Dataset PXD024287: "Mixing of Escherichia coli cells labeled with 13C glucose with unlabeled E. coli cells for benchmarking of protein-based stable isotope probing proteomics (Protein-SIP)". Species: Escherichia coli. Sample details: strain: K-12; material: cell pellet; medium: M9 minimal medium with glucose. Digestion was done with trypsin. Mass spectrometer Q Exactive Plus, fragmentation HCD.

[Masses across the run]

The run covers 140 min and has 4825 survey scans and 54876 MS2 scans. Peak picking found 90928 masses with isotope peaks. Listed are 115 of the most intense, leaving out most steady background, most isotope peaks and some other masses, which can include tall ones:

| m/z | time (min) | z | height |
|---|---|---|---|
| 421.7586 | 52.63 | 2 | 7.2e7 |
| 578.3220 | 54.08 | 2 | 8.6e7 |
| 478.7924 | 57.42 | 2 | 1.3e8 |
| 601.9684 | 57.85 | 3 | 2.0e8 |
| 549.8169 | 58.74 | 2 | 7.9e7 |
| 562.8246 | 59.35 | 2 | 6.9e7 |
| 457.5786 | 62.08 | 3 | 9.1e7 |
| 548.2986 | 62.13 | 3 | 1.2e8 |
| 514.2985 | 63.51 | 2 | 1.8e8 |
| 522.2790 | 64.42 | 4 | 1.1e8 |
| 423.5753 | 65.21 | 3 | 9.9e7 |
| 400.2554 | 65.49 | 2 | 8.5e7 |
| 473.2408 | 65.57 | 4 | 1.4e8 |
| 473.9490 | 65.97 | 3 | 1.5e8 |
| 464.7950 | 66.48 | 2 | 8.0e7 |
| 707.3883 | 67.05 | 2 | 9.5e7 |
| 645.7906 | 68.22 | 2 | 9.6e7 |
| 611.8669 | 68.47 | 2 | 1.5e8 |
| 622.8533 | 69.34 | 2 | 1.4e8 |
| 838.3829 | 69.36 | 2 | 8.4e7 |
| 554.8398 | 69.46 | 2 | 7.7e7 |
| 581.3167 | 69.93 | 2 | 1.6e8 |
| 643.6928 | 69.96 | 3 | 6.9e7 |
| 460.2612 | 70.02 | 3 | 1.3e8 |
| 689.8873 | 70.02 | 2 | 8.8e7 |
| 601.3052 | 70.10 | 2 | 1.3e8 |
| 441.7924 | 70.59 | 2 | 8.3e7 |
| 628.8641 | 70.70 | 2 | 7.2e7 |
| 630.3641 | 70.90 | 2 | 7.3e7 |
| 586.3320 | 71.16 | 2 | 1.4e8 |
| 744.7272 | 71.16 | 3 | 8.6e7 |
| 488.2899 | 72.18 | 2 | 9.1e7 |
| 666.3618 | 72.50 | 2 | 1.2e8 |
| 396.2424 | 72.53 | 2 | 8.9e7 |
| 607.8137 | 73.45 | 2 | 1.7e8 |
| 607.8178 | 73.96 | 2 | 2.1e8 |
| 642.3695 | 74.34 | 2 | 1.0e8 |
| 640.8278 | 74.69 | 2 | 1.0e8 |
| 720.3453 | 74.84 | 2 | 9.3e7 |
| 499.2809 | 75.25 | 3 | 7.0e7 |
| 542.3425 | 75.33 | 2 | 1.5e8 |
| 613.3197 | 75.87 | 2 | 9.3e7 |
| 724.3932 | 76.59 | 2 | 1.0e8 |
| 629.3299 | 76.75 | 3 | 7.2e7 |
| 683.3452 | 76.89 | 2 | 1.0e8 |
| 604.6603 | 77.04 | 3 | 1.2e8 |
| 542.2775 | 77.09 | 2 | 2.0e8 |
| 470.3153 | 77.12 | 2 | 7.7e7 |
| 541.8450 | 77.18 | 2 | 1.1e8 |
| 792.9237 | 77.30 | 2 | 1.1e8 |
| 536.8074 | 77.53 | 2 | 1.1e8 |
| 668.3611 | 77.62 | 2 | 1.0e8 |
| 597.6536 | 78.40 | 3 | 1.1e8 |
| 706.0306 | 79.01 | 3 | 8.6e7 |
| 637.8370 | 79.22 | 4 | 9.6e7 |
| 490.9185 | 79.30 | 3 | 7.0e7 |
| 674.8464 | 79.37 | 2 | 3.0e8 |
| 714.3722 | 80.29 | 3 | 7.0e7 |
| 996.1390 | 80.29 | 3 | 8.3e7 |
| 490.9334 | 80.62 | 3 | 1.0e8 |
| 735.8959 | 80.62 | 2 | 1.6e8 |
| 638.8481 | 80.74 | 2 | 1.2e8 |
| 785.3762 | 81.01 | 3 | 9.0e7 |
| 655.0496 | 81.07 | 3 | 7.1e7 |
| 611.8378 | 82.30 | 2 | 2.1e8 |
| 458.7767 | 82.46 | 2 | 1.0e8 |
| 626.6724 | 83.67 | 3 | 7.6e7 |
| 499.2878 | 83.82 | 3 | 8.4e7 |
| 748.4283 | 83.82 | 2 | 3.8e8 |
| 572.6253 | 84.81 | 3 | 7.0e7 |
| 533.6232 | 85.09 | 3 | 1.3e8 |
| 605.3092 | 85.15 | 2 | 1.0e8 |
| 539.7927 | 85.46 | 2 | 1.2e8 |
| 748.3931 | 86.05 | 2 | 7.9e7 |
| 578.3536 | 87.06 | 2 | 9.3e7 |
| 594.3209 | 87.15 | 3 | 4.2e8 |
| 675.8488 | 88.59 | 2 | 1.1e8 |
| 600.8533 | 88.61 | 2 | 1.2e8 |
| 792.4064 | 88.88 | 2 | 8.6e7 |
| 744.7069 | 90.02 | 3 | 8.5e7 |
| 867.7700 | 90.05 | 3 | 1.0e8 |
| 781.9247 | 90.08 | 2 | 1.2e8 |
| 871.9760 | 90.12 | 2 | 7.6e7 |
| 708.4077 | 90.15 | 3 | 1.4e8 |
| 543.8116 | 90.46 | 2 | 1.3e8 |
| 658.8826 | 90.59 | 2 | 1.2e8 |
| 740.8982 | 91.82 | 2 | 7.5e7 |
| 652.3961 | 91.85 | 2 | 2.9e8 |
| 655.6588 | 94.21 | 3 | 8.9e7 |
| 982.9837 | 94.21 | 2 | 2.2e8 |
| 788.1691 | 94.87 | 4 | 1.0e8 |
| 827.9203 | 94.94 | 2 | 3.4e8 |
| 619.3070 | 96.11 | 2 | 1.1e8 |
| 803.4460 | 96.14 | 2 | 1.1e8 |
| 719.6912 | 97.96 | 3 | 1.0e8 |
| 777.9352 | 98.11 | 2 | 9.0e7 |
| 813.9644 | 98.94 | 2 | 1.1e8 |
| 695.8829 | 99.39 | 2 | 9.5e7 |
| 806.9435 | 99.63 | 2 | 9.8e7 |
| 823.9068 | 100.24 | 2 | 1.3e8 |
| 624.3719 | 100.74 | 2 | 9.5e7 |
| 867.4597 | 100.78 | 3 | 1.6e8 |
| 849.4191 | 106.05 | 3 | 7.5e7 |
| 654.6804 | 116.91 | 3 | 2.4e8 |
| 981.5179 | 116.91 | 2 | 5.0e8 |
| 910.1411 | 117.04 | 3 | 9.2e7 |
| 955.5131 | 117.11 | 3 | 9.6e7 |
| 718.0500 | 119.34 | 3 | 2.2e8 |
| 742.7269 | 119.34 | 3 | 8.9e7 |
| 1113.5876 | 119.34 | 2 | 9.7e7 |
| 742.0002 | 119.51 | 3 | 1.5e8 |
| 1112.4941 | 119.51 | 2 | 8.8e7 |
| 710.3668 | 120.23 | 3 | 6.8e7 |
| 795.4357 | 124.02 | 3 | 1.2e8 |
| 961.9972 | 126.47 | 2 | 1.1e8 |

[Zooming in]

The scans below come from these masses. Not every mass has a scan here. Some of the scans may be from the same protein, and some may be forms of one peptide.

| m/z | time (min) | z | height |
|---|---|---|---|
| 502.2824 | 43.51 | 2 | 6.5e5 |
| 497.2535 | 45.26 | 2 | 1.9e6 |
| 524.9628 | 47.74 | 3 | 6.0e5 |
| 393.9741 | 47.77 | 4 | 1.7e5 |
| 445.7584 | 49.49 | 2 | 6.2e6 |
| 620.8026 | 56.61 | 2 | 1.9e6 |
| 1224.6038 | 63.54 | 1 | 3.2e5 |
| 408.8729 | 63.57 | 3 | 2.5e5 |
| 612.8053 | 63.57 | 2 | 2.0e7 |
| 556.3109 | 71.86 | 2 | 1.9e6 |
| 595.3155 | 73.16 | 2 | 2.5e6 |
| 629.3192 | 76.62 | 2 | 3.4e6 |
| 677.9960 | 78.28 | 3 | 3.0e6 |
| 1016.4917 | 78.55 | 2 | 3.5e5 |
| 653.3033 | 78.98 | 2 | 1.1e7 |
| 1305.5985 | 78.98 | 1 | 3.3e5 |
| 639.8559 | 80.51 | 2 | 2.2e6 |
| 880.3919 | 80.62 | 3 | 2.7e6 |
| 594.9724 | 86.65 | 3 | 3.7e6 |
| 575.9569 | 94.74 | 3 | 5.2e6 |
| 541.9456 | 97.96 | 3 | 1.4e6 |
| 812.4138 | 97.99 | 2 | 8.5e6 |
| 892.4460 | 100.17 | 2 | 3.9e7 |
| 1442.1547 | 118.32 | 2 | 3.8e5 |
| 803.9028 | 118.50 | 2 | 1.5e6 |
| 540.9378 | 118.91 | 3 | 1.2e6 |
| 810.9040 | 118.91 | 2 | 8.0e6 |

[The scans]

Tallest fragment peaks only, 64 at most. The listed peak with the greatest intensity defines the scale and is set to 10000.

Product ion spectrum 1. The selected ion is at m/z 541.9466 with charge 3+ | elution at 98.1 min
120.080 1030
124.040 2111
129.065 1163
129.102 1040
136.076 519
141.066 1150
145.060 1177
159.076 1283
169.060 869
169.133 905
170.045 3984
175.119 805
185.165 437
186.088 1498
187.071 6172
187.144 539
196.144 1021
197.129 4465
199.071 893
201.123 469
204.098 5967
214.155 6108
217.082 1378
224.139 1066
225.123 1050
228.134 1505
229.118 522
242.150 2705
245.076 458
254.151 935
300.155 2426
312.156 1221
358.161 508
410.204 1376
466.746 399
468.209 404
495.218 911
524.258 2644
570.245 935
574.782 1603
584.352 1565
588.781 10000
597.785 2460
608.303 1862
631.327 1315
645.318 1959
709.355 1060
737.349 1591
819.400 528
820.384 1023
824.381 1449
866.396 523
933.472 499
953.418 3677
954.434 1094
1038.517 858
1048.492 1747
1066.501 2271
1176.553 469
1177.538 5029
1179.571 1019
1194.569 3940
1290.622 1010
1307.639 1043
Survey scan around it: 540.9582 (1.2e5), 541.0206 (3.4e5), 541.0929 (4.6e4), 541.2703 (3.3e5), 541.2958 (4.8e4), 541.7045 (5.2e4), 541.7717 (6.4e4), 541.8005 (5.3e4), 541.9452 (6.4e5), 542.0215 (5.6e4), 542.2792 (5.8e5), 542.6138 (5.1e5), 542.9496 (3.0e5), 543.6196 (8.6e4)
Assignments:
204.098,y2
242.150,b2
1194.569,b10
597.785,b10²⁺
1307.639,b11
186.088,y2-H2O
187.071,y2-NH3
300.155,y3-NH3
224.139,b2-H2O
225.123,b2-NH3
312.156,b3-NH3
570.245,b5-NH3
819.400,b7-H2O
820.384,b7-NH3
410.204,b7-H2O²⁺
933.472,b8-NH3
466.746,b8-H2O²⁺
1048.492,b9-NH3
524.258,b9-H2O²⁺
1176.553,b10-H2O
1177.538,b10-NH3
588.781,b10-H2O²⁺
1290.622,b11-NH3
645.318,b11-H2O²⁺
214.155,a2
199.071,int(SE-H2O)
201.123,int(IS)
217.082,int(SE)
228.134,int(LN)
229.118,int(LD)
245.076,int(DE)
358.161,int(LDE)
495.218,int(HLDE)
What it could be:
- QISEELHLDEILNA (90%)
From: Flavodoxin 1 (fldA, P61951)

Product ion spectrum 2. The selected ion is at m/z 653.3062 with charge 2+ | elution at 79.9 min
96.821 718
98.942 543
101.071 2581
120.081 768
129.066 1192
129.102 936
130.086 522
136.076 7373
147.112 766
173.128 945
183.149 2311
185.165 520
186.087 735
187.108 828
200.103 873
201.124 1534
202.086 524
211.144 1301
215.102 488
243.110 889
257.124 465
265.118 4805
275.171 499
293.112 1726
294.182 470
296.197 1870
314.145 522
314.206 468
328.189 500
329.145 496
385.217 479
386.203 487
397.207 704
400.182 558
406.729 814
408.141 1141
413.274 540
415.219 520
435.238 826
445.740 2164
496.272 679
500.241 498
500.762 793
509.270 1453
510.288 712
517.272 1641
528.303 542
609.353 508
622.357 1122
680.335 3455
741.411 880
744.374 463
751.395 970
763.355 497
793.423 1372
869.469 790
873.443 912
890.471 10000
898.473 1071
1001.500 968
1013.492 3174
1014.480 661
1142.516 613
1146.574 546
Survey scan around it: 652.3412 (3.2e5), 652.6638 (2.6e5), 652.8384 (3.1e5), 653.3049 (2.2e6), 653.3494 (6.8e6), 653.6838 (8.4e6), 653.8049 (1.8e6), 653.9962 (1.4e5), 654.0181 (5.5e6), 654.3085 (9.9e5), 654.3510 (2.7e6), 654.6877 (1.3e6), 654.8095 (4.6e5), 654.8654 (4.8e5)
Assignments:
147.112,y1
294.182,y2
509.270,y5
622.357,y6
751.395,y7
898.473,y8
1013.492,y9
1142.516,y10
293.112,b2
408.141,b3
129.102,y1-H2O
130.086,y1-NH3
265.118,a2
120.081,imm F
136.076,imm Y
What it could be:
- YEDFELGGTFK (99%)
From: Protease 7 (ompT, P09169)
Apparently also in the isolation window: LSIVDVNAGAQPLYNQQK (3+), giving b2 201.124, y2 275.171, b3 314.206, b4 413.274, y4 517.272, b5 528.303, y5 680.335, b7 741.411, y6 793.423, b9 869.469, y7 890.471

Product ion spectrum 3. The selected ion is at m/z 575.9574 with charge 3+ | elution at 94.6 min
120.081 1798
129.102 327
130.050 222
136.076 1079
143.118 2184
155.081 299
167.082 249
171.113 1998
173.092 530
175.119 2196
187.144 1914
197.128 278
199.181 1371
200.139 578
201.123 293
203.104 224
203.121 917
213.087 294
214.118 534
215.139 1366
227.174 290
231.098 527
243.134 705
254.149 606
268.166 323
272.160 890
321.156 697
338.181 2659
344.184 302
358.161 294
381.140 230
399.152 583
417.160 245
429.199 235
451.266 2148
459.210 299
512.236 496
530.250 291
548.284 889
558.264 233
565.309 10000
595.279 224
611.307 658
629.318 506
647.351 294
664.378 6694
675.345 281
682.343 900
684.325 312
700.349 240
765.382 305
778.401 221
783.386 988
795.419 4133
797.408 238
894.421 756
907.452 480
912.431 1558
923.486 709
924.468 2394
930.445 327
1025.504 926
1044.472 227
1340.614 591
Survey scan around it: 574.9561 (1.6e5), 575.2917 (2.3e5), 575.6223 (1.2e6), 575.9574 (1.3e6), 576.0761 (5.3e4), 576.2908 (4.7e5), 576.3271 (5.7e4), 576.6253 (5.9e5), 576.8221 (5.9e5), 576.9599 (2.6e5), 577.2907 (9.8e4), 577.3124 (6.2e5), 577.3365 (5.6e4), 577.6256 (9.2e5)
Assignments: -
What it could be: no peptide assigned

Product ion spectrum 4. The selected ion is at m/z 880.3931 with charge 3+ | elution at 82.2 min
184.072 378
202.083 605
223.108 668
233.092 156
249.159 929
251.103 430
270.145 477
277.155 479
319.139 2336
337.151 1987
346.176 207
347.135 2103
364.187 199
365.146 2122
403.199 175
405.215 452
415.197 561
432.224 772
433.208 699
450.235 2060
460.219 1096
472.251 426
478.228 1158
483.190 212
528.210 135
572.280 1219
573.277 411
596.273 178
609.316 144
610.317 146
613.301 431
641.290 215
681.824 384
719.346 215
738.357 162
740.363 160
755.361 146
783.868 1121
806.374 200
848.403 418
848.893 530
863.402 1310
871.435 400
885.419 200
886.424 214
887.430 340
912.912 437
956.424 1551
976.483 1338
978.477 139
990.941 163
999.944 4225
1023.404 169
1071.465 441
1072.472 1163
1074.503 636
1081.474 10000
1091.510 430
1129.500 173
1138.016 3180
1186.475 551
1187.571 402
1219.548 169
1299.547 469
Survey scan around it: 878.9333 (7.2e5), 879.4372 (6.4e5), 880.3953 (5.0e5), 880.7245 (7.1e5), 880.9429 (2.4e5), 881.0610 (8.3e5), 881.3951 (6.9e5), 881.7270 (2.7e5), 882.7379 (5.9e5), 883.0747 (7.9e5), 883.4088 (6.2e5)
Assignments:
572.280,y5
719.346,y6
806.374,y7
863.402,y8
976.483,y9
1091.510,y10
681.824,y12²⁺
755.361,y13²⁺
783.868,y14²⁺
912.912,y16²⁺
956.424,y17²⁺
999.944,y18²⁺
1081.474,y19²⁺
1138.016,y20²⁺
1219.548,y21²⁺
202.083,b3
365.146,b4
478.228,b5
641.290,b6
990.941,y18-H2O²⁺
1072.472,y19-H2O²⁺
1129.500,y20-NH3²⁺
184.072,b3-H2O
347.135,b4-H2O
460.219,b5-H2O
337.151,a4
450.235,a5
613.301,a6
223.108,int(SY-CO)
233.092,int(SY-H2O)
249.159,int(YI-CO)
251.103,int(SY)
277.155,int(YI)
346.176,int(SYI-H2O)
364.187,int(SYI)
405.215,int(IGSF)
What it could be:
- GGSYIYSSEEGFRDDIGSFPNGER (99%)
From: Protease 7 (ompT, P09169)

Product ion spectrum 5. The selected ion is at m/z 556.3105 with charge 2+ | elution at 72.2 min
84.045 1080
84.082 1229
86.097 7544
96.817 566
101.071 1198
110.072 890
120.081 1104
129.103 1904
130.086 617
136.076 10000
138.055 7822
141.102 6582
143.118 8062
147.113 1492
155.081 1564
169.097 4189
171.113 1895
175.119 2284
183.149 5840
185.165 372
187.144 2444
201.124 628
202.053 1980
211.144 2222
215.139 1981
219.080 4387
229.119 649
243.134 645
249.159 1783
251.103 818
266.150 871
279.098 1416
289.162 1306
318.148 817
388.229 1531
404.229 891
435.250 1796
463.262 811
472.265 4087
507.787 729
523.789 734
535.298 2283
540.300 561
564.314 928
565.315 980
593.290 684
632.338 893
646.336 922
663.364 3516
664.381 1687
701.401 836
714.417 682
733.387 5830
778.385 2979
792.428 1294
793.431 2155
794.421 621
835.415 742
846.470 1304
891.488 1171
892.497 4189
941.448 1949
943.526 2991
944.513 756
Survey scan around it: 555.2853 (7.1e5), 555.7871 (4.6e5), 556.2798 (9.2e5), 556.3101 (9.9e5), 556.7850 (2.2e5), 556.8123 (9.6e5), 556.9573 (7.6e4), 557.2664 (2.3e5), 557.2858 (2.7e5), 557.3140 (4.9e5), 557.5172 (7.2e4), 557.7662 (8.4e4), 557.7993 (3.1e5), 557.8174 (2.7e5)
Assignments:
147.113,y1
404.229,y3
632.338,y5
733.387,y6
846.470,y7
943.526,y8
472.265,y8²⁺
507.787,y9²⁺
169.097,b2
266.150,b3
129.103,y1-H2O
130.086,y1-NH3
201.124,y2-NH3
463.262,y8-H2O²⁺
141.102,a2
540.300,int(PITVE)
84.045,imm E-H2O
84.082,imm K-NH3
86.097,imm L/I
What it could be:
- PAPITVEWAK (90%)
From: 5-methyltetrahydropteroyltriglutamate--homocysteine methyltransferase (metE, P25665)
Apparently also in the isolation window: GIYDQFVNR (2+), giving b2 171.113, y1 175.119, y2 289.162, y3 388.229, y4 535.298, y6 778.385, y7 941.448

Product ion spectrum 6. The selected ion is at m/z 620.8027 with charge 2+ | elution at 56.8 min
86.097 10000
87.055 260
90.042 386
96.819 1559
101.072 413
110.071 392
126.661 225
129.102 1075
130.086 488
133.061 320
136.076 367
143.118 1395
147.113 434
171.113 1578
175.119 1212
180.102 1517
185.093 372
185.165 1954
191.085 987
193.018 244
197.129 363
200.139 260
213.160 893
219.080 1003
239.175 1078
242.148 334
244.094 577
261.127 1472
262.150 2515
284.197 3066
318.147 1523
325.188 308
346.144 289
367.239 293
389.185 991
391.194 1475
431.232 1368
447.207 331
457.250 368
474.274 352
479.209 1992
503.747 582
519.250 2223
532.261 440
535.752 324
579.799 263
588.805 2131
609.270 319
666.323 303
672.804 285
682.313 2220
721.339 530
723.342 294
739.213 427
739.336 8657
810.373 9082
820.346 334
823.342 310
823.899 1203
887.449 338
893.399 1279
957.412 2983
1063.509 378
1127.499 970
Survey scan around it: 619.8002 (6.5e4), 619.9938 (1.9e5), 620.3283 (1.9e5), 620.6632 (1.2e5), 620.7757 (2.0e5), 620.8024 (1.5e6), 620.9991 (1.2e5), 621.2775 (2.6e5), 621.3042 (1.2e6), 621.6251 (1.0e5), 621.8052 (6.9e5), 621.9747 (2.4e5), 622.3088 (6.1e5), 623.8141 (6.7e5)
Assignments:
175.119,y1
262.150,y2
391.194,y3
519.250,y4
682.313,y5
739.336,y6
810.373,y7
957.412,y8
479.209,y8²⁺
535.752,y9²⁺
171.113,b2
284.197,b3
431.232,b4
447.207,y8-CH4SO²⁺
503.747,y9-CH4SO²⁺
1063.509,y10-CH4SO
143.118,a2
588.805,precursor-CH4SO²⁺
191.085,int(M(ox)A-CO)
219.080,int(M(ox)A)
261.127,int(LM(ox))
318.147,int(GLM(ox))
389.185,int(GLM(ox)A)
86.097,imm L/I
101.072,imm Q
136.076,imm Y
What it could be:
- LGLM(ox)AGYQESR (99%)
From: Protease 7 (ompT, P09169)

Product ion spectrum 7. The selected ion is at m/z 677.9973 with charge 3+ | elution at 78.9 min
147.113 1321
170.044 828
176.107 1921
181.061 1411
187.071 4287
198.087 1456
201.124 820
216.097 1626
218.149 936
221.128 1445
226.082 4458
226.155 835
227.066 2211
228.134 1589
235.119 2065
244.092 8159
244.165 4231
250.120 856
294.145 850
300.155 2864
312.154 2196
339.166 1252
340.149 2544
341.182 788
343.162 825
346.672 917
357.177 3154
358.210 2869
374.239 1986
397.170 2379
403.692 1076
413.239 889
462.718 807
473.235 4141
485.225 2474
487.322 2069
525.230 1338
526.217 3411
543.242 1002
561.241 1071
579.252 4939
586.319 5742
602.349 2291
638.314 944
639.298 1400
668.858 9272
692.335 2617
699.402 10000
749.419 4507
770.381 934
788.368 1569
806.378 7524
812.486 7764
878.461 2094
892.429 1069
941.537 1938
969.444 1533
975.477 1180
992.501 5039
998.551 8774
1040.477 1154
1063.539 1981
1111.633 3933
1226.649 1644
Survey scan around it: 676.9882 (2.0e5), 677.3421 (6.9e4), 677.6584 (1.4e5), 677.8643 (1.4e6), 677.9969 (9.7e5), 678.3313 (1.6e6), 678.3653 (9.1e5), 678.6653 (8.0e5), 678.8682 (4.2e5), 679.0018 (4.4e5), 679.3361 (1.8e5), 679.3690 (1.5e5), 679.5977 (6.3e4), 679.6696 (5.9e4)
Assignments:
147.113,y1
374.239,y3
487.322,y4
244.165,y4²⁺
602.349,y5
749.419,y6
878.461,y7
992.501,y8
1063.539,y9
235.119,b2
579.252,b5
692.335,b6
346.672,b6²⁺
806.378,b7
403.692,b7²⁺
969.444,b8
485.225,b8²⁺
1040.477,b9
975.477,y8-NH3
561.241,b5-H2O
788.368,b7-H2O
343.162,int(DLN)
What it could be:
- HPDTQLNYANEFDLNIK (99%)
From: Protease 7 (ompT, P09169)
Apparently also in the isolation window: QDIGEILIDNPK (2+), giving b2 244.092, b3 357.177, y3 358.210, y4 473.235, b5 543.242, y5 586.319, y6 699.402, y7 812.486, y9 998.551, y10 1111.633

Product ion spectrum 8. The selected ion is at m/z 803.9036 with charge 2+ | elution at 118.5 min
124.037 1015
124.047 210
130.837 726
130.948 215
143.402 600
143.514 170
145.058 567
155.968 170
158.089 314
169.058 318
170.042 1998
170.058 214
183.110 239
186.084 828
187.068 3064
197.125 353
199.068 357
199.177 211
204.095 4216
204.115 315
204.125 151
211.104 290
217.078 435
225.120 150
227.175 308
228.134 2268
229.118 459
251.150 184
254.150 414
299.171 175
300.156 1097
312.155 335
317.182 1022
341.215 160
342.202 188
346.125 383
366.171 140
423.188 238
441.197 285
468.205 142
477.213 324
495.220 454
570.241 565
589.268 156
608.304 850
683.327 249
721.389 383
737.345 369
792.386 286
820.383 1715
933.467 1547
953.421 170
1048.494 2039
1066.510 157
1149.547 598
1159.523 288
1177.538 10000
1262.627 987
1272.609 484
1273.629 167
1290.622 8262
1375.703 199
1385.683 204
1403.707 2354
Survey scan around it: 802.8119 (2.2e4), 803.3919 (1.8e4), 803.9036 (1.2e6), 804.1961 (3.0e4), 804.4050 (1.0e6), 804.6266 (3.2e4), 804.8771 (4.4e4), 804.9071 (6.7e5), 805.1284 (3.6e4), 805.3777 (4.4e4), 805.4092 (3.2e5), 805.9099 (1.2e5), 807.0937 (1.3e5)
Relative to scan 1, this peptide measures about 17.03 Da lighter. The peaks in common include scan 1's y2. Moved by the same mass, divided by the ion's charge: that scan's b10 to 1177.538, b10²⁺ to 589.268, b11 to 1290.622.
Assignments:
204.095,y2
317.182,y3
312.155,b3
441.197,b4
570.241,b5
683.327,b6
820.383,b7
933.467,b8
1048.494,b9
1177.538,b10
589.268,b10²⁺
1290.622,b11
1403.707,b12
187.068,y2-NH3
299.171,y3-H2O
300.156,y3-NH3
423.188,b4-H2O
1159.523,b10-H2O
1272.609,b11-H2O
1385.683,b12-H2O
197.125,a2
792.386,a7
1149.547,a10
1262.627,a11
1375.703,a12
227.175,int(IL)
228.134,int(LN)
229.118,int(LD)
251.150,int(LH)
346.125,int(SEE)
495.220,int(HLDE)
What it could be:
- (pyro)-QISEELHLDEILNA (99%)
From: Flavodoxin 1 (fldA, P61951)

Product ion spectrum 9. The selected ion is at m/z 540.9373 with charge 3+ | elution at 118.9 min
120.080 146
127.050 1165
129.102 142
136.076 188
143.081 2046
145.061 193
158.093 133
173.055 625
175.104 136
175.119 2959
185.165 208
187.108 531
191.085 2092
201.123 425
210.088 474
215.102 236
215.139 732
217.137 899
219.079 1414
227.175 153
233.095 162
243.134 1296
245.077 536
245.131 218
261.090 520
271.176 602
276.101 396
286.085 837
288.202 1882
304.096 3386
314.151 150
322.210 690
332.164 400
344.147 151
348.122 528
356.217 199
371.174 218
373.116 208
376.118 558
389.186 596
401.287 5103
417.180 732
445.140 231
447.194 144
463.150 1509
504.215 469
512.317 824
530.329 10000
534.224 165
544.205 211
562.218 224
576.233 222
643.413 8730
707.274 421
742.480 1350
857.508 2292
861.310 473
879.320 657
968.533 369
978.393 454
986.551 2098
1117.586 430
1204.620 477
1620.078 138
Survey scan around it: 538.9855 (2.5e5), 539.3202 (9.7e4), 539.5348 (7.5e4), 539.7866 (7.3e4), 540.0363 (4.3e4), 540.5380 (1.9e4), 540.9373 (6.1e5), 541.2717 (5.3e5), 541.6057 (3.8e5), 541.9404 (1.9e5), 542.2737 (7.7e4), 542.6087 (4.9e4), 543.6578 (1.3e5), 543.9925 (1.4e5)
Assignments:
175.119,y1
288.202,y2
401.287,y3
530.329,y4
643.413,y5
322.210,y5²⁺
742.480,y6
857.508,y7
986.551,y8
1117.586,y9
1204.620,y10
173.055,b2
304.096,b3
417.180,b4
504.215,b5
879.320,b8
978.393,b9
158.093,y1-NH3
271.176,y2-NH3
512.317,y4-H2O
968.533,y8-H2O
286.085,b3-H2O
861.310,b8-H2O
145.061,a2
276.101,a3
389.186,a4
187.108,int(DV-CO)
191.085,int(SM-CO)
201.123,int(LS)
215.102,int(DV)
215.139,int(LE-CO)
217.137,int(ML-CO)
219.079,int(SM)
227.175,int(IL)
233.095,int(ME-CO)
243.134,int(LE)
245.077,int(ED)
245.131,int(ML)
261.090,int(ME)
314.151,int(MLS-H2O)
332.164,int(MLS)
344.147,int(EDV)
348.122,int(SME)
356.217,int(LEI)
376.118,int(MED)
463.150,int(SMED)
What it could be:
- GDMLSMEDVLEILR (99%)
From: Septum site-determining protein MinD (minD, P0AEZ5)

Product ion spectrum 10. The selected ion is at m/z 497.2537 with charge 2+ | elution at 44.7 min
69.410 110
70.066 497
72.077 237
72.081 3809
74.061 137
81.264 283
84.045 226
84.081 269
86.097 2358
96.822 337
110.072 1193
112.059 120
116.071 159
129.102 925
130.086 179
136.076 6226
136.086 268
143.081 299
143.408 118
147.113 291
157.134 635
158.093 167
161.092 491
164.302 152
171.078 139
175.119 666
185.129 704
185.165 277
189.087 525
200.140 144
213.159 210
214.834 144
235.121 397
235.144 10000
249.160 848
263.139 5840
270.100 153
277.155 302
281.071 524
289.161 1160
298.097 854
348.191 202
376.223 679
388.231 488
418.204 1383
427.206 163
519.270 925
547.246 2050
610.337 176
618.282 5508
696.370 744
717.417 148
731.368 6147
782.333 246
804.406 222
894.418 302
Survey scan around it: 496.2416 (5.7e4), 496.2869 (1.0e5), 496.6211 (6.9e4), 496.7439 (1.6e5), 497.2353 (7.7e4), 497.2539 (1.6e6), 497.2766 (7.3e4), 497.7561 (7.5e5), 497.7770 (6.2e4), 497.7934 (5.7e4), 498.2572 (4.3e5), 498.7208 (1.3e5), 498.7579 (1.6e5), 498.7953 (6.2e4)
Assignments:
175.119,y1
289.161,y3
418.204,y4
547.246,y5
618.282,y6
731.368,y7
263.139,b2
376.223,b3
158.093,y1-NH3
235.144,a2
157.134,int(LA-CO)
185.129,int(LA)
249.160,int(YL-CO)
277.155,int(YL)
348.191,int(YLA)
72.081,imm V
84.045,imm E-H2O
86.097,imm L/I
136.076,imm Y
What it could be:
- VYLAEEGGR (99%)
From: Protease 7 (ompT, P09169)

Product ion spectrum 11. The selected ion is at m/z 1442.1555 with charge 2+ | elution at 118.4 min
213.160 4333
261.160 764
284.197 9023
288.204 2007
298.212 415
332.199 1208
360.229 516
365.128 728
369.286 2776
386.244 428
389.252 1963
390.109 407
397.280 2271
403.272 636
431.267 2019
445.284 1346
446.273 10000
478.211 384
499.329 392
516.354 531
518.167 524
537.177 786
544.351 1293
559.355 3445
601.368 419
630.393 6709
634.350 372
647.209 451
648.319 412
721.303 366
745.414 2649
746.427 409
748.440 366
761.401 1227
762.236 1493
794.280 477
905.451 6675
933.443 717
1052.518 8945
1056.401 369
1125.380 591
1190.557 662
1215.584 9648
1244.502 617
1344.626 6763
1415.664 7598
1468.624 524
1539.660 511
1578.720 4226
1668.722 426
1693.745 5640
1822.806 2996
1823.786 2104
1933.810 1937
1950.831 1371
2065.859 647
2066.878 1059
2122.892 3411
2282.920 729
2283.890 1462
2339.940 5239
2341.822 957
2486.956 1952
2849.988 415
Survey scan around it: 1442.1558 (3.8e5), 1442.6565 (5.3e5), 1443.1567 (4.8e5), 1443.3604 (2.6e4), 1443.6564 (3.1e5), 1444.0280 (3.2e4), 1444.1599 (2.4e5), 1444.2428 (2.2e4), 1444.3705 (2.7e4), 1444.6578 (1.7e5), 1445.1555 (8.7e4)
Assignments:
288.204,y2
389.252,y3
446.273,y4
559.355,y5
630.393,y6
745.414,y7
905.451,y8
1052.518,y9
1215.584,y10
1344.626,y11
1415.664,y12
1578.720,y13
1693.745,y14
1822.806,y15
1950.831,y16
2065.859,y17
2122.892,y18
2282.920,y19
2339.940,y20
213.160,b2
284.197,b3
397.280,b4
544.351,b5
601.368,b6
761.401,b7
933.443,b9
1190.557,b11
1468.624,b13
1539.660,b14
1668.722,b15
1933.810,y16-NH3
369.286,a4
516.354,a5
261.160,int(LF)
365.128,int(FGC(cam))
390.109,int(GC(cam)GD)
431.267,int(VALF)
478.211,int(LFGC(cam))
2066.878,y17 iso1
What it could be:
- LVALFGC(cam)GDQEDYAEYFC(cam)DALGTIR (99%)
From: Flavodoxin 1 (fldA, P61951)

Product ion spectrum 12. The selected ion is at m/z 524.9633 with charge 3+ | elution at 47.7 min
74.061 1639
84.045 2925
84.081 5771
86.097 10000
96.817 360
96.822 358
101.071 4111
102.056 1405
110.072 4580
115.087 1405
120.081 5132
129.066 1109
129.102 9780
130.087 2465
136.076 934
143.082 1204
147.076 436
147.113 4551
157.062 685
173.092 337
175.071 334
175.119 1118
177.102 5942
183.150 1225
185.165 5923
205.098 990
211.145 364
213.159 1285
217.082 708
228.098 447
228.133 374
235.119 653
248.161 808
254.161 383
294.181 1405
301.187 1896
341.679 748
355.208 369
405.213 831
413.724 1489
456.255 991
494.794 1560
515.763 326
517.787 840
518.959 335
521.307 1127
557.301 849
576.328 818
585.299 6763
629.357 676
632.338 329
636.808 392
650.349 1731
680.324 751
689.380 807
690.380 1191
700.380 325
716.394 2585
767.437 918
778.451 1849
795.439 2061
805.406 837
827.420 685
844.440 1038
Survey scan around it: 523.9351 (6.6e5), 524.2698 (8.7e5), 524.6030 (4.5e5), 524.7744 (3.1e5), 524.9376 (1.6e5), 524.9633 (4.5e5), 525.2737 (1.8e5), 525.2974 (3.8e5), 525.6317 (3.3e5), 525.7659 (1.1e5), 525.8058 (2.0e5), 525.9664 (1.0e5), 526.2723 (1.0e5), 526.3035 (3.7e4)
Assignments:
147.113,y1
74.061,y1²⁺
294.181,y2
521.307,y4
650.349,y5
778.451,y6
494.794,y8²⁺
254.161,b2
355.208,b3
456.255,b4
585.299,b5
341.679,b6²⁺
795.439,b7
576.328,b10²⁺
129.102,y1-H2O
130.087,y1-NH3
405.213,y3-NH3
632.338,y5-H2O
700.380,y12-NH3²⁺
517.787,b9-H2O²⁺
557.301,a5
767.437,a7
518.959,precursor-H2O³⁺
84.045,imm E-H2O
84.081,imm K-NH3
86.097,imm L/I
101.071,imm Q
102.056,imm E
120.081,imm F
What it could be:
- RPTTEPLKEVQFK (99%)
From: Ferrichrome outer membrane transporter/phage receptor (fhuA, P06971)

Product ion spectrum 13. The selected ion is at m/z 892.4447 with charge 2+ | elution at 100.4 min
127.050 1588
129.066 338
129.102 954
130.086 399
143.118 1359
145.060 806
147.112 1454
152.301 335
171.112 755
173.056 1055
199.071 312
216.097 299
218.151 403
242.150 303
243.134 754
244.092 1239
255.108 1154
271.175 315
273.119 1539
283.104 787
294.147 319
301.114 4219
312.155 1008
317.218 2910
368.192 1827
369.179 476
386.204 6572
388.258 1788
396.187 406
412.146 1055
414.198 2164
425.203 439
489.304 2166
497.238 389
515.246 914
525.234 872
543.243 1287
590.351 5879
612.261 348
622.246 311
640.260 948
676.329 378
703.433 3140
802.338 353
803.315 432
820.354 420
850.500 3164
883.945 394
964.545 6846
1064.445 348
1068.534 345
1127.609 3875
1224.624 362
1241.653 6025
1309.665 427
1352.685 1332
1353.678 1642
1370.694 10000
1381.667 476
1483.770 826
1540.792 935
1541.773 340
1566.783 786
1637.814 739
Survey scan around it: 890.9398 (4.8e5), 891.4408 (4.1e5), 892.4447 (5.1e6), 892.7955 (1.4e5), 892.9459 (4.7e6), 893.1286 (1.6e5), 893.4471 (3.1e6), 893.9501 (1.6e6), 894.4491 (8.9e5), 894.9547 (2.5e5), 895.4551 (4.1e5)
Assignments:
147.112,y1
317.218,y3
388.258,y4
489.304,y5
590.351,y6
703.433,y7
850.500,y8
964.545,y9
1127.609,y10
1241.653,y11
1370.694,y12
1483.770,y13
1540.792,y14
173.056,b2
244.092,b3
301.114,b4
414.198,b5
543.243,b6
820.354,b8
129.102,y1-H2O
130.086,y1-NH3
1224.624,y11-NH3
1352.685,y12-H2O
1353.678,y12-NH3
283.104,b4-H2O
396.187,b5-H2O
525.234,b6-H2O
640.260,b7-NH3
802.338,b8-H2O
803.315,b8-NH3
145.060,a2
216.097,a3
273.119,a4
386.204,a5
515.246,a6
129.066,int(GA)
143.118,int(GI-CO)
171.112,int(GI)
242.150,int(AGI)
243.134,int(IE)
What it could be:
- N(deam)GAGIENYNFITTAGLK (99%)
From: Protease 7 (ompT, P09169) (or a close relative)

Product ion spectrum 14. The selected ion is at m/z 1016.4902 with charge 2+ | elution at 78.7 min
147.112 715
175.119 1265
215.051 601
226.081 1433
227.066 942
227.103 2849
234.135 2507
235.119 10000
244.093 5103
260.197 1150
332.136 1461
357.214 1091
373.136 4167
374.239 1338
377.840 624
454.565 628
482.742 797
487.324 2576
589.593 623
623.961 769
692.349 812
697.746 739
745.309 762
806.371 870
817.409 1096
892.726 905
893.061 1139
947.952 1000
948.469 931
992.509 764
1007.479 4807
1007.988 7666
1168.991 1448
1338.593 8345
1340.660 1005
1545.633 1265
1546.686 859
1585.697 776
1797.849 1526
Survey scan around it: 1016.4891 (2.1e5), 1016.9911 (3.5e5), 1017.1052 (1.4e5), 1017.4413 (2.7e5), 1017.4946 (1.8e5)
The same neutral mass as scan 7, in a different charge state and at about the same time. The peaks in common include scan 7's b2, b6, b7, y1, y3, y4 and y8.
Assignments:
147.112,y1
260.197,y2
374.239,y3
487.324,y4
992.509,y8
1340.660,y11
1797.849,y15
947.952,y16²⁺
235.119,b2
692.349,b6
806.371,b7
1545.633,b13
357.214,y3-NH3
332.136,b3-H2O
1007.479,precursor-H2O²⁺
1007.988,precursor-NH3²⁺
226.081,int(NE-H2O)
244.093,int(NE)
What it could be:
- HPDTQLNYANEFDLNIK (99%)
From: Protease 7 (ompT, P09169)

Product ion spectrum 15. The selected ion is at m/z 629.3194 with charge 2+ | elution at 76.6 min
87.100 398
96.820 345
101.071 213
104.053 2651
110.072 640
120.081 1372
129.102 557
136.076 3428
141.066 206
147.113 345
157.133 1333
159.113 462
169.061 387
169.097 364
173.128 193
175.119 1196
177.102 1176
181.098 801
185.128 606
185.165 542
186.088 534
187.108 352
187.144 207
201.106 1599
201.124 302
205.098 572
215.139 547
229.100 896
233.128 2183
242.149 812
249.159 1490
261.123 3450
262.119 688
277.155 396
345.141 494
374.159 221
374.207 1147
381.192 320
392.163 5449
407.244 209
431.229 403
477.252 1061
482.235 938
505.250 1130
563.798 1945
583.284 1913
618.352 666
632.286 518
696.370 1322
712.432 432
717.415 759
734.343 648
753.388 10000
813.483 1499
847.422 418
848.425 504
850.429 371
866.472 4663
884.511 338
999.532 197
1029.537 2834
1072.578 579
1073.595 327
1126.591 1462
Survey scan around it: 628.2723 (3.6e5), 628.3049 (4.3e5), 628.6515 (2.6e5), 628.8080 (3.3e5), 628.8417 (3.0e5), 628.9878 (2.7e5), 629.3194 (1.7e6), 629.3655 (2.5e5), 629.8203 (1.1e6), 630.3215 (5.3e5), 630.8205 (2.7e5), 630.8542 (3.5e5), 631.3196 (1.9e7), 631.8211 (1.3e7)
Assignments:
175.119,y1
482.235,y4
583.284,y5
696.370,y6
753.388,y7
866.472,y8
1029.537,y9
1126.591,y10
563.798,y10²⁺
229.100,b2
392.163,b3
505.250,b4
201.106,a2
477.252,a4
187.144,int(LT-CO)
215.139,int(LT)
233.128,int(PY-CO)
249.159,int(YI-CO)
261.123,int(PY)
277.155,int(YI)
374.207,int(PYI)
431.229,int(PYIG)
104.053,imm M
136.076,imm Y
What it could be:
- MPYIGLTGSYR (99%)
From: Protease 7 (ompT, P09169)

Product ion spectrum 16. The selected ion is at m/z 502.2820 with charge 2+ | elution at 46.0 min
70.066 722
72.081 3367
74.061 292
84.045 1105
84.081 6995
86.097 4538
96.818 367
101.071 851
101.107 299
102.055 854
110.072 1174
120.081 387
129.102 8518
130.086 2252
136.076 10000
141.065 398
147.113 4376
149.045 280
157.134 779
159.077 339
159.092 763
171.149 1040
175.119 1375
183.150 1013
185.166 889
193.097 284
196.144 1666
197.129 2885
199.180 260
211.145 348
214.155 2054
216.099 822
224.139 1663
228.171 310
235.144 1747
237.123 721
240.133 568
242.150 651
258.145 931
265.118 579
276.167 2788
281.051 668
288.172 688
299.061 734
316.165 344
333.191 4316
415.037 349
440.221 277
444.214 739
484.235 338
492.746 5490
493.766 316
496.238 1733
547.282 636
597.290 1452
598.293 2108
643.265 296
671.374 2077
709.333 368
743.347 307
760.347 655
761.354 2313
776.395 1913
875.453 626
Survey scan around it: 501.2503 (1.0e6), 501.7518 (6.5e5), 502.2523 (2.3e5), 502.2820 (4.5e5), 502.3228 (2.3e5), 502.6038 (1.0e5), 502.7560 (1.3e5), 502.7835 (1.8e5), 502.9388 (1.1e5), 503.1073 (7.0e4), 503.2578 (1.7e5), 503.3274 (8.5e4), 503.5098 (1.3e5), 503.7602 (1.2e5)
Assignments:
147.113,y1
333.191,y2
776.395,y6
875.453,y7
228.171,b2
671.374,b6
129.102,y1-H2O
130.086,y1-NH3
316.165,y2-NH3
211.145,b2-NH3
101.107,a1
493.766,precursor-NH3²⁺
72.081,imm V
84.045,imm Q-NH3
84.081,imm K-NH3
86.097,imm L/I
101.071,imm Q
159.092,imm W
What it could be:
- KVSQLDWK (98%)
From: Protease 7 (ompT, P09169) (or a close relative)

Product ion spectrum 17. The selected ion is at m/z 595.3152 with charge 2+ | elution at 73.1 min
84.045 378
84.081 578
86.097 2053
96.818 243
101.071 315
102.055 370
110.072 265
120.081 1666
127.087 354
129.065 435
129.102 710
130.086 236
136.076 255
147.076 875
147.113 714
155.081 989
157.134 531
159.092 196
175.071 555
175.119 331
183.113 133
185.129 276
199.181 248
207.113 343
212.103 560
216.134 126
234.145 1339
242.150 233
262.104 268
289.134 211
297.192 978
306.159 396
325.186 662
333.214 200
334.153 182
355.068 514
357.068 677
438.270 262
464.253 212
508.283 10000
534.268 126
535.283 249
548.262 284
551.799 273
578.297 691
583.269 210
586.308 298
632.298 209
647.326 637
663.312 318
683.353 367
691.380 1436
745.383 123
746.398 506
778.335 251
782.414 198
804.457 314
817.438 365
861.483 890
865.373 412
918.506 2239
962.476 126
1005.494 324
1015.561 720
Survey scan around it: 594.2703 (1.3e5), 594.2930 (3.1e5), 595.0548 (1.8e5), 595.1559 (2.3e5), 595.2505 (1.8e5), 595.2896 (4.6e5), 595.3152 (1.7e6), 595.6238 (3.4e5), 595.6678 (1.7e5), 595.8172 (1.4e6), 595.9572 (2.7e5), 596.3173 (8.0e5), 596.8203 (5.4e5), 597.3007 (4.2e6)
Assignments:
147.113,y1
234.145,y2
333.214,y3
464.253,y4
578.297,y5
691.380,y6
804.457,y7
861.483,y8
918.506,y9
1015.561,y10
508.283,y10²⁺
551.799,y11²⁺
175.071,b2
129.102,y1-H2O
130.086,y1-NH3
216.134,y2-H2O
147.076,a2
586.308,precursor-H2O²⁺
127.087,int(PG-CO)
155.081,int(PG)
212.103,int(PGG)
325.186,int(PGGL)
438.270,int(PGGLL)
84.081,imm K-NH3
86.097,imm L/I
What it could be:
- SSPGGLLNMVSK (99%)
From: Ferrichrome outer membrane transporter/phage receptor (fhuA, P06971)

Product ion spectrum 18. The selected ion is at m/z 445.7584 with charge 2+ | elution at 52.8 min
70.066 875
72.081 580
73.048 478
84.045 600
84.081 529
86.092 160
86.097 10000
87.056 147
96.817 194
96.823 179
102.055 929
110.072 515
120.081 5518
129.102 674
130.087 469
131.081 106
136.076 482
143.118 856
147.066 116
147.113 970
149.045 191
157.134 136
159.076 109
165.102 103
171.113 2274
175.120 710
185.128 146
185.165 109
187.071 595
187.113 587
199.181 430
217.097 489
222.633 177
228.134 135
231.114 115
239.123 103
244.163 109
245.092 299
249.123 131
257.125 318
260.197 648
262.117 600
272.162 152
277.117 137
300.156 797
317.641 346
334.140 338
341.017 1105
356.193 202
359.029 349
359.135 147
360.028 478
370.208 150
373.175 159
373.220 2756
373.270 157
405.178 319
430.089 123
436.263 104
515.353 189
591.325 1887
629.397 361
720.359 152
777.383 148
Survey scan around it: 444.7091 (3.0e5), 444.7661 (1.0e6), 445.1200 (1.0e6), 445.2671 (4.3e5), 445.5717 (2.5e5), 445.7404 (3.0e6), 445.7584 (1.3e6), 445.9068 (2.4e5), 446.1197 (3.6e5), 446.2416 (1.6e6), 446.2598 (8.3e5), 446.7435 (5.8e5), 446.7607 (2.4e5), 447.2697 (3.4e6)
Assignments:
147.113,y1
260.197,y2
515.353,y5
629.397,y6
262.117,b2
129.102,y1-H2O
130.087,y1-NH3
245.092,b2-NH3
359.135,b3-NH3
157.134,int(AI-CO)
185.128,int(AI)
257.125,int(NAA)
370.208,int(NAAI)
84.081,imm K-NH3
86.097,imm L/I
87.056,imm N
120.081,imm F
What it could be:
- FNNAAIIK (95%)
From: Protease 7 (ompT, P09169)

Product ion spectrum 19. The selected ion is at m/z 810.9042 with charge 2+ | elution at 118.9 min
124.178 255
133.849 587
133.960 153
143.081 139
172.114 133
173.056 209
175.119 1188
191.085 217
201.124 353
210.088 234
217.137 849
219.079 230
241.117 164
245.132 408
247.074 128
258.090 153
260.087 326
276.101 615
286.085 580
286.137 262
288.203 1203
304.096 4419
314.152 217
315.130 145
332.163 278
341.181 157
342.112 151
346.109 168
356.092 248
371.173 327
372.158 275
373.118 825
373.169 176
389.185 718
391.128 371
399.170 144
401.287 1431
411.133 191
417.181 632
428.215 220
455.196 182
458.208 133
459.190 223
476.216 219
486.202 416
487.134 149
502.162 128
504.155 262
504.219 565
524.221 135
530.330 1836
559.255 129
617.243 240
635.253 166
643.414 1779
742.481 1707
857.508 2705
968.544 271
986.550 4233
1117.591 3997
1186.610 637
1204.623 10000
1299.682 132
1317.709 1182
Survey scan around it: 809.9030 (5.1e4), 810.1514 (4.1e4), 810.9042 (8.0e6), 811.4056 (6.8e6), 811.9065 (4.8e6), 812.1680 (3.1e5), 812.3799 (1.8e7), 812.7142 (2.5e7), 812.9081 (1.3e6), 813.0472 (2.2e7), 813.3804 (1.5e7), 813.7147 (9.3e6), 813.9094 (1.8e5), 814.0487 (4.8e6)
The same neutral mass as scan 9, in a different charge state and at about the same time. The peaks in common include scan 9's y3, y4, y5, y6, y7, y8, y9 and y10.
Assignments:
175.119,y1
288.203,y2
401.287,y3
530.330,y4
643.414,y5
742.481,y6
857.508,y7
986.550,y8
1117.591,y9
1204.623,y10
1317.709,y11
173.056,b2
304.096,b3
417.181,b4
635.253,b6
968.544,y8-H2O
1186.610,y10-H2O
286.085,b3-H2O
399.170,b4-H2O
486.202,b5-H2O
617.243,b6-H2O
276.101,a3
389.185,a4
191.085,int(SM-CO)
201.124,int(LS)
217.137,int(ML-CO)
219.079,int(SM)
245.132,int(ML)
247.074,int(DM)
314.152,int(MLS-H2O)
332.163,int(MLS)
What it could be:
- GDMLSMEDVLEILR (99%)
From: Septum site-determining protein MinD (minD, P0AEZ5)

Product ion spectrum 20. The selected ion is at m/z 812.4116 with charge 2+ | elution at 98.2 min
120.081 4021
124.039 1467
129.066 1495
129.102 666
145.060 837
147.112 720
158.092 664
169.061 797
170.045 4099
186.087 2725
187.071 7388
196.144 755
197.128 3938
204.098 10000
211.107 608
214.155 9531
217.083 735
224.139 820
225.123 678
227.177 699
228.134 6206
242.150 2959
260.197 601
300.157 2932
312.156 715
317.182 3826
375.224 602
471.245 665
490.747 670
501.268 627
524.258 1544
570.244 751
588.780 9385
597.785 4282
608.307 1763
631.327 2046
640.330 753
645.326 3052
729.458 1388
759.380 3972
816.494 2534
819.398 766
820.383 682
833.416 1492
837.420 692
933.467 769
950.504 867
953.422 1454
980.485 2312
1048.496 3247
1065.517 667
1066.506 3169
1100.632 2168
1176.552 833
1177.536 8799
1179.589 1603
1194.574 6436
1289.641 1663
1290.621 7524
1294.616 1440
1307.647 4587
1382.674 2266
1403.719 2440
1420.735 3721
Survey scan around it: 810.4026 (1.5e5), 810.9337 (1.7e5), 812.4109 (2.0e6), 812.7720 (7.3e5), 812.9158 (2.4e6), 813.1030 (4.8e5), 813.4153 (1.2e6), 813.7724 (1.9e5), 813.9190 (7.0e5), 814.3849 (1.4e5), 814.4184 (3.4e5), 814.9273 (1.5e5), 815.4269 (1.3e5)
The same neutral mass as scan 1, in a different charge state and at about the same time. Recurring here: that scan's b2, b10, b10²⁺, b11 and y2.
Assignments:
204.098,y2
317.182,y3
1382.674,y12
242.150,b2
837.420,b7
950.504,b8
1065.517,b9
1194.574,b10
597.785,b10²⁺
1307.647,b11
1420.735,b12
186.087,y2-H2O
187.071,y2-NH3
300.157,y3-NH3
224.139,b2-H2O
225.123,b2-NH3
312.156,b3-NH3
570.244,b5-NH3
819.398,b7-H2O
820.383,b7-NH3
933.467,b8-NH3
1048.496,b9-NH3
524.258,b9-H2O²⁺
1176.552,b10-H2O
1177.536,b10-NH3
588.780,b10-H2O²⁺
1289.641,b11-H2O
1290.621,b11-NH3
645.326,b11-H2O²⁺
1403.719,b12-NH3
759.380,b13-NH3²⁺
214.155,a2
217.083,int(SE)
227.177,int(IL)
228.134,int(LN)
471.245,int(LDEI)
What it could be:
- QISEELHLDEILNA (99%)
From: Flavodoxin 1 (fldA, P61951)

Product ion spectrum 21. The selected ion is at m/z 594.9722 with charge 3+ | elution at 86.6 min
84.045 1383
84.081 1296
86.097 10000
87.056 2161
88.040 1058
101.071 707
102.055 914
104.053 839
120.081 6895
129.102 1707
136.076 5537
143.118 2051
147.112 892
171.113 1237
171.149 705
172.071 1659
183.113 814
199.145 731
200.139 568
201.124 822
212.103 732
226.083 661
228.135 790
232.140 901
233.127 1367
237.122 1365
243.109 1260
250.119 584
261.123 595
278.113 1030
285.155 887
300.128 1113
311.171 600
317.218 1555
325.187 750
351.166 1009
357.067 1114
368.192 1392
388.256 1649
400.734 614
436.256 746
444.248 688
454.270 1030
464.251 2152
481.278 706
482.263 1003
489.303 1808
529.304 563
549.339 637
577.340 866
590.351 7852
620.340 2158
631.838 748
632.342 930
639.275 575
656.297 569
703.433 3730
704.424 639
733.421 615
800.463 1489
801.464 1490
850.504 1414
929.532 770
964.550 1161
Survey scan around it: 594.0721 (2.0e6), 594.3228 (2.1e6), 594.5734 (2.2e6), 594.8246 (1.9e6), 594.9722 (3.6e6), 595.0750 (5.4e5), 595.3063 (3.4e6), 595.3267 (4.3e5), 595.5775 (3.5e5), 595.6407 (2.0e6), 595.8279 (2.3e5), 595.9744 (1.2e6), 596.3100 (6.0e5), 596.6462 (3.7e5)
Compared with scan 13, the neutral mass is about 0.98 Da lighter. Shared peaks include that scan's y1, y3, y4, y5, y6, y7, y8 and y9. Shifted by that mass: scan 13's b2 to 172.071, b3 to 243.109, b4 to 300.128.
Assignments:
147.112,y1
317.218,y3
388.256,y4
489.303,y5
590.351,y6
703.433,y7
850.504,y8
964.550,y9
172.071,b2
243.109,b3
300.128,b4
656.297,b7
129.102,y1-H2O
226.083,b3-NH3
639.275,b7-NH3
87.056,a1
143.118,int(GI-CO)
171.113,int(GI)
250.119,int(NY-CO)
278.113,int(NY)
84.045,imm E-H2O
84.081,imm K-NH3
86.097,imm L/I
102.055,imm E
120.081,imm F
136.076,imm Y
What it could be:
- NGAGIENYNFITTAGLK (99%)
From: Protease 7 (ompT, P09169) (or a close relative)

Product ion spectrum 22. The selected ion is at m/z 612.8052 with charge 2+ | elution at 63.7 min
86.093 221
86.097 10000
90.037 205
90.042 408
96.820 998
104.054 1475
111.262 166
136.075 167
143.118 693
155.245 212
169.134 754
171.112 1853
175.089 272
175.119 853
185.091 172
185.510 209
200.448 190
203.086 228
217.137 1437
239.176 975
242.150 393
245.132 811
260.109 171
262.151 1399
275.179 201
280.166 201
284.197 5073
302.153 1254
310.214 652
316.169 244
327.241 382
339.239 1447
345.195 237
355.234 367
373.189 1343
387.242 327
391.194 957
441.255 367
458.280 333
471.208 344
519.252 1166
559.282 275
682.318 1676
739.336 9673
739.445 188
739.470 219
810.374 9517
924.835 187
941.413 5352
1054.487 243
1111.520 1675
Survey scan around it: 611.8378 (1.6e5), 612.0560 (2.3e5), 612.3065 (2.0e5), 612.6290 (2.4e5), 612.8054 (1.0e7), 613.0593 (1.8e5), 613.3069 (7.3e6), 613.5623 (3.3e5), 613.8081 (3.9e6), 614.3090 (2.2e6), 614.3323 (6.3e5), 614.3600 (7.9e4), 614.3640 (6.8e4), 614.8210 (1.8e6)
Relative to scan 6, this peptide measures about 15.99 Da lighter. Recurring here: that scan's b3, y1, y2, y3, y4, y5, y6 and y7. Shifted by that mass, divided by the ion's charge: that scan's y8 to 941.413, y8²⁺ to 471.208.
Assignments:
175.119,y1
262.151,y2
391.194,y3
519.252,y4
682.318,y5
739.336,y6
810.374,y7
941.413,y8
471.208,y8²⁺
1111.520,y10
171.112,b2
284.197,b3
143.118,a2
175.089,int(MA-CO)
203.086,int(MA)
217.137,int(LM-CO)
245.132,int(LM)
302.153,int(GLM)
316.169,int(LMA)
373.189,int(GLMA)
86.097,imm L/I
104.054,imm M
136.075,imm Y
What it could be:
- LGLMAGYQESR (99%)
From: Protease 7 (ompT, P09169)

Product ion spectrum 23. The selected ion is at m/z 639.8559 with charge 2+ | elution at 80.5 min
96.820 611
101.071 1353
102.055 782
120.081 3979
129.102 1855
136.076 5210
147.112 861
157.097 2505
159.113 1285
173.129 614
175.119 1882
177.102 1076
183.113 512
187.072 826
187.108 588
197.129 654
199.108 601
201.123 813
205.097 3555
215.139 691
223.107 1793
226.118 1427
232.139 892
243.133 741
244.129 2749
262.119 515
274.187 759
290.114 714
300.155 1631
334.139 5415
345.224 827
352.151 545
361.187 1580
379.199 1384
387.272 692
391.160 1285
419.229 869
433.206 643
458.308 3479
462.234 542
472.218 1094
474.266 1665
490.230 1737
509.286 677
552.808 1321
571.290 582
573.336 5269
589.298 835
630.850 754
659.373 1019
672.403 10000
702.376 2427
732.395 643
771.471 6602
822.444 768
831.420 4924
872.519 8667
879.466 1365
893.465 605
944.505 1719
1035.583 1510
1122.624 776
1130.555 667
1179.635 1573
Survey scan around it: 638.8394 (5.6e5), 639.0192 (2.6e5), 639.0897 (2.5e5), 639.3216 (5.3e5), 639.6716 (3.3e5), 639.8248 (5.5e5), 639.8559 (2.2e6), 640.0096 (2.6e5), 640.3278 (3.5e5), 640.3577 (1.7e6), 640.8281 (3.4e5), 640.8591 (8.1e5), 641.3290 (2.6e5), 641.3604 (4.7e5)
Assignments:
175.119,y1
274.187,y2
387.272,y3
458.308,y4
573.336,y5
672.403,y6
771.471,y7
872.519,y8
1035.583,y9
1122.624,y10
1179.635,y11
157.097,b2
244.129,b3
509.286,y9-H2O²⁺
552.808,y10-H2O²⁺
226.118,b3-H2O
490.230,b5-H2O
589.298,b6-H2O
129.102,a2
630.850,precursor-H2O²⁺
173.129,int(TV-CO)
183.113,int(TV-H2O)
187.072,int(DA)
201.123,int(TV)
300.155,int(DAL)
334.139,int(SYT-H2O)
352.151,int(SYT)
136.076,imm Y
What it could be:
- VGSYTVVDALVR (99%)
From: Ferrichrome outer membrane transporter/phage receptor (fhuA, P06971)

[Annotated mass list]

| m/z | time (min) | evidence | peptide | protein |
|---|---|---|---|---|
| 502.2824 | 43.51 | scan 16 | KVSQLDWK | ompT (or a close relative) |
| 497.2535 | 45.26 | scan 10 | VYLAEEGGR | ompT |
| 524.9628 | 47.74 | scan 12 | RPTTEPLKEVQFK | fhuA |
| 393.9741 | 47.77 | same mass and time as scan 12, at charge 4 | RPTTEPLKEVQFK | fhuA |
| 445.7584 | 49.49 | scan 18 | FNNAAIIK | ompT |
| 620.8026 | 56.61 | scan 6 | LGLM(ox)AGYQESR | ompT |
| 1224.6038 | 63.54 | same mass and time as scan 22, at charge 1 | LGLMAGYQESR | ompT |
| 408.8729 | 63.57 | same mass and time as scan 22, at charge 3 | LGLMAGYQESR | ompT |
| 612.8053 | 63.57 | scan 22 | LGLMAGYQESR | ompT |
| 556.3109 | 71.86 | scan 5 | PAPITVEWAK | metE |
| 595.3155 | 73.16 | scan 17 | SSPGGLLNMVSK | fhuA |
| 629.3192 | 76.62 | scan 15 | MPYIGLTGSYR | ompT |
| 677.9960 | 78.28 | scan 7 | HPDTQLNYANEFDLNIK | ompT |
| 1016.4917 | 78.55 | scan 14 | HPDTQLNYANEFDLNIK | ompT |
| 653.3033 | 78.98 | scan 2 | YEDFELGGTFK | ompT |
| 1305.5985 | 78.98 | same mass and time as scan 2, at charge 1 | YEDFELGGTFK | ompT |
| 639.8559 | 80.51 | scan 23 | VGSYTVVDALVR | fhuA |
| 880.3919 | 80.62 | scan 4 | GGSYIYSSEEGFRDDIGSFPNGER | ompT |
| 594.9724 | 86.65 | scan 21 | NGAGIENYNFITTAGLK | ompT (or a close relative) |
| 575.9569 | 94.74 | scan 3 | unknown | - |
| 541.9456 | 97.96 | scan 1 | QISEELHLDEILNA | fldA |
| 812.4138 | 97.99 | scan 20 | QISEELHLDEILNA | fldA |
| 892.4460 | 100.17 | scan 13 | N(deam)GAGIENYNFITTAGLK | ompT (or a close relative) |
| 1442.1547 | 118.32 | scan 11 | LVALFGC(cam)GDQEDYAEYFC(cam)DALGTIR | fldA |
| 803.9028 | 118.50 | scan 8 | (pyro)-QISEELHLDEILNA | fldA |
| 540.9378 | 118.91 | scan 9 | GDMLSMEDVLEILR | minD |
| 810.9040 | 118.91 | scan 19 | GDMLSMEDVLEILR | minD |

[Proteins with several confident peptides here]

- Scans 1, 8, 11 and 20: 2 peptides of Flavodoxin 1 (fldA, P61951). These scans cover residues 82-106 and 163-176 of its 176 residues.
- Scans 2, 4, 6, 7, 10, 13, 14, 15, 16, 18, 21 and 22: 9 peptides of Protease 7 (ompT, P09169). These scans cover residues 49-73, 121-137, 148-158, 165-188, 198-219 and 298-314 of its 317 residues. 2 of the peptides could also come from a close relative.
- Scans 12, 17 and 23: 3 peptides of Ferrichrome outer membrane transporter/phage receptor (fhuA, P06971). These scans cover residues 176-200 and 685-696 of its 747 residues.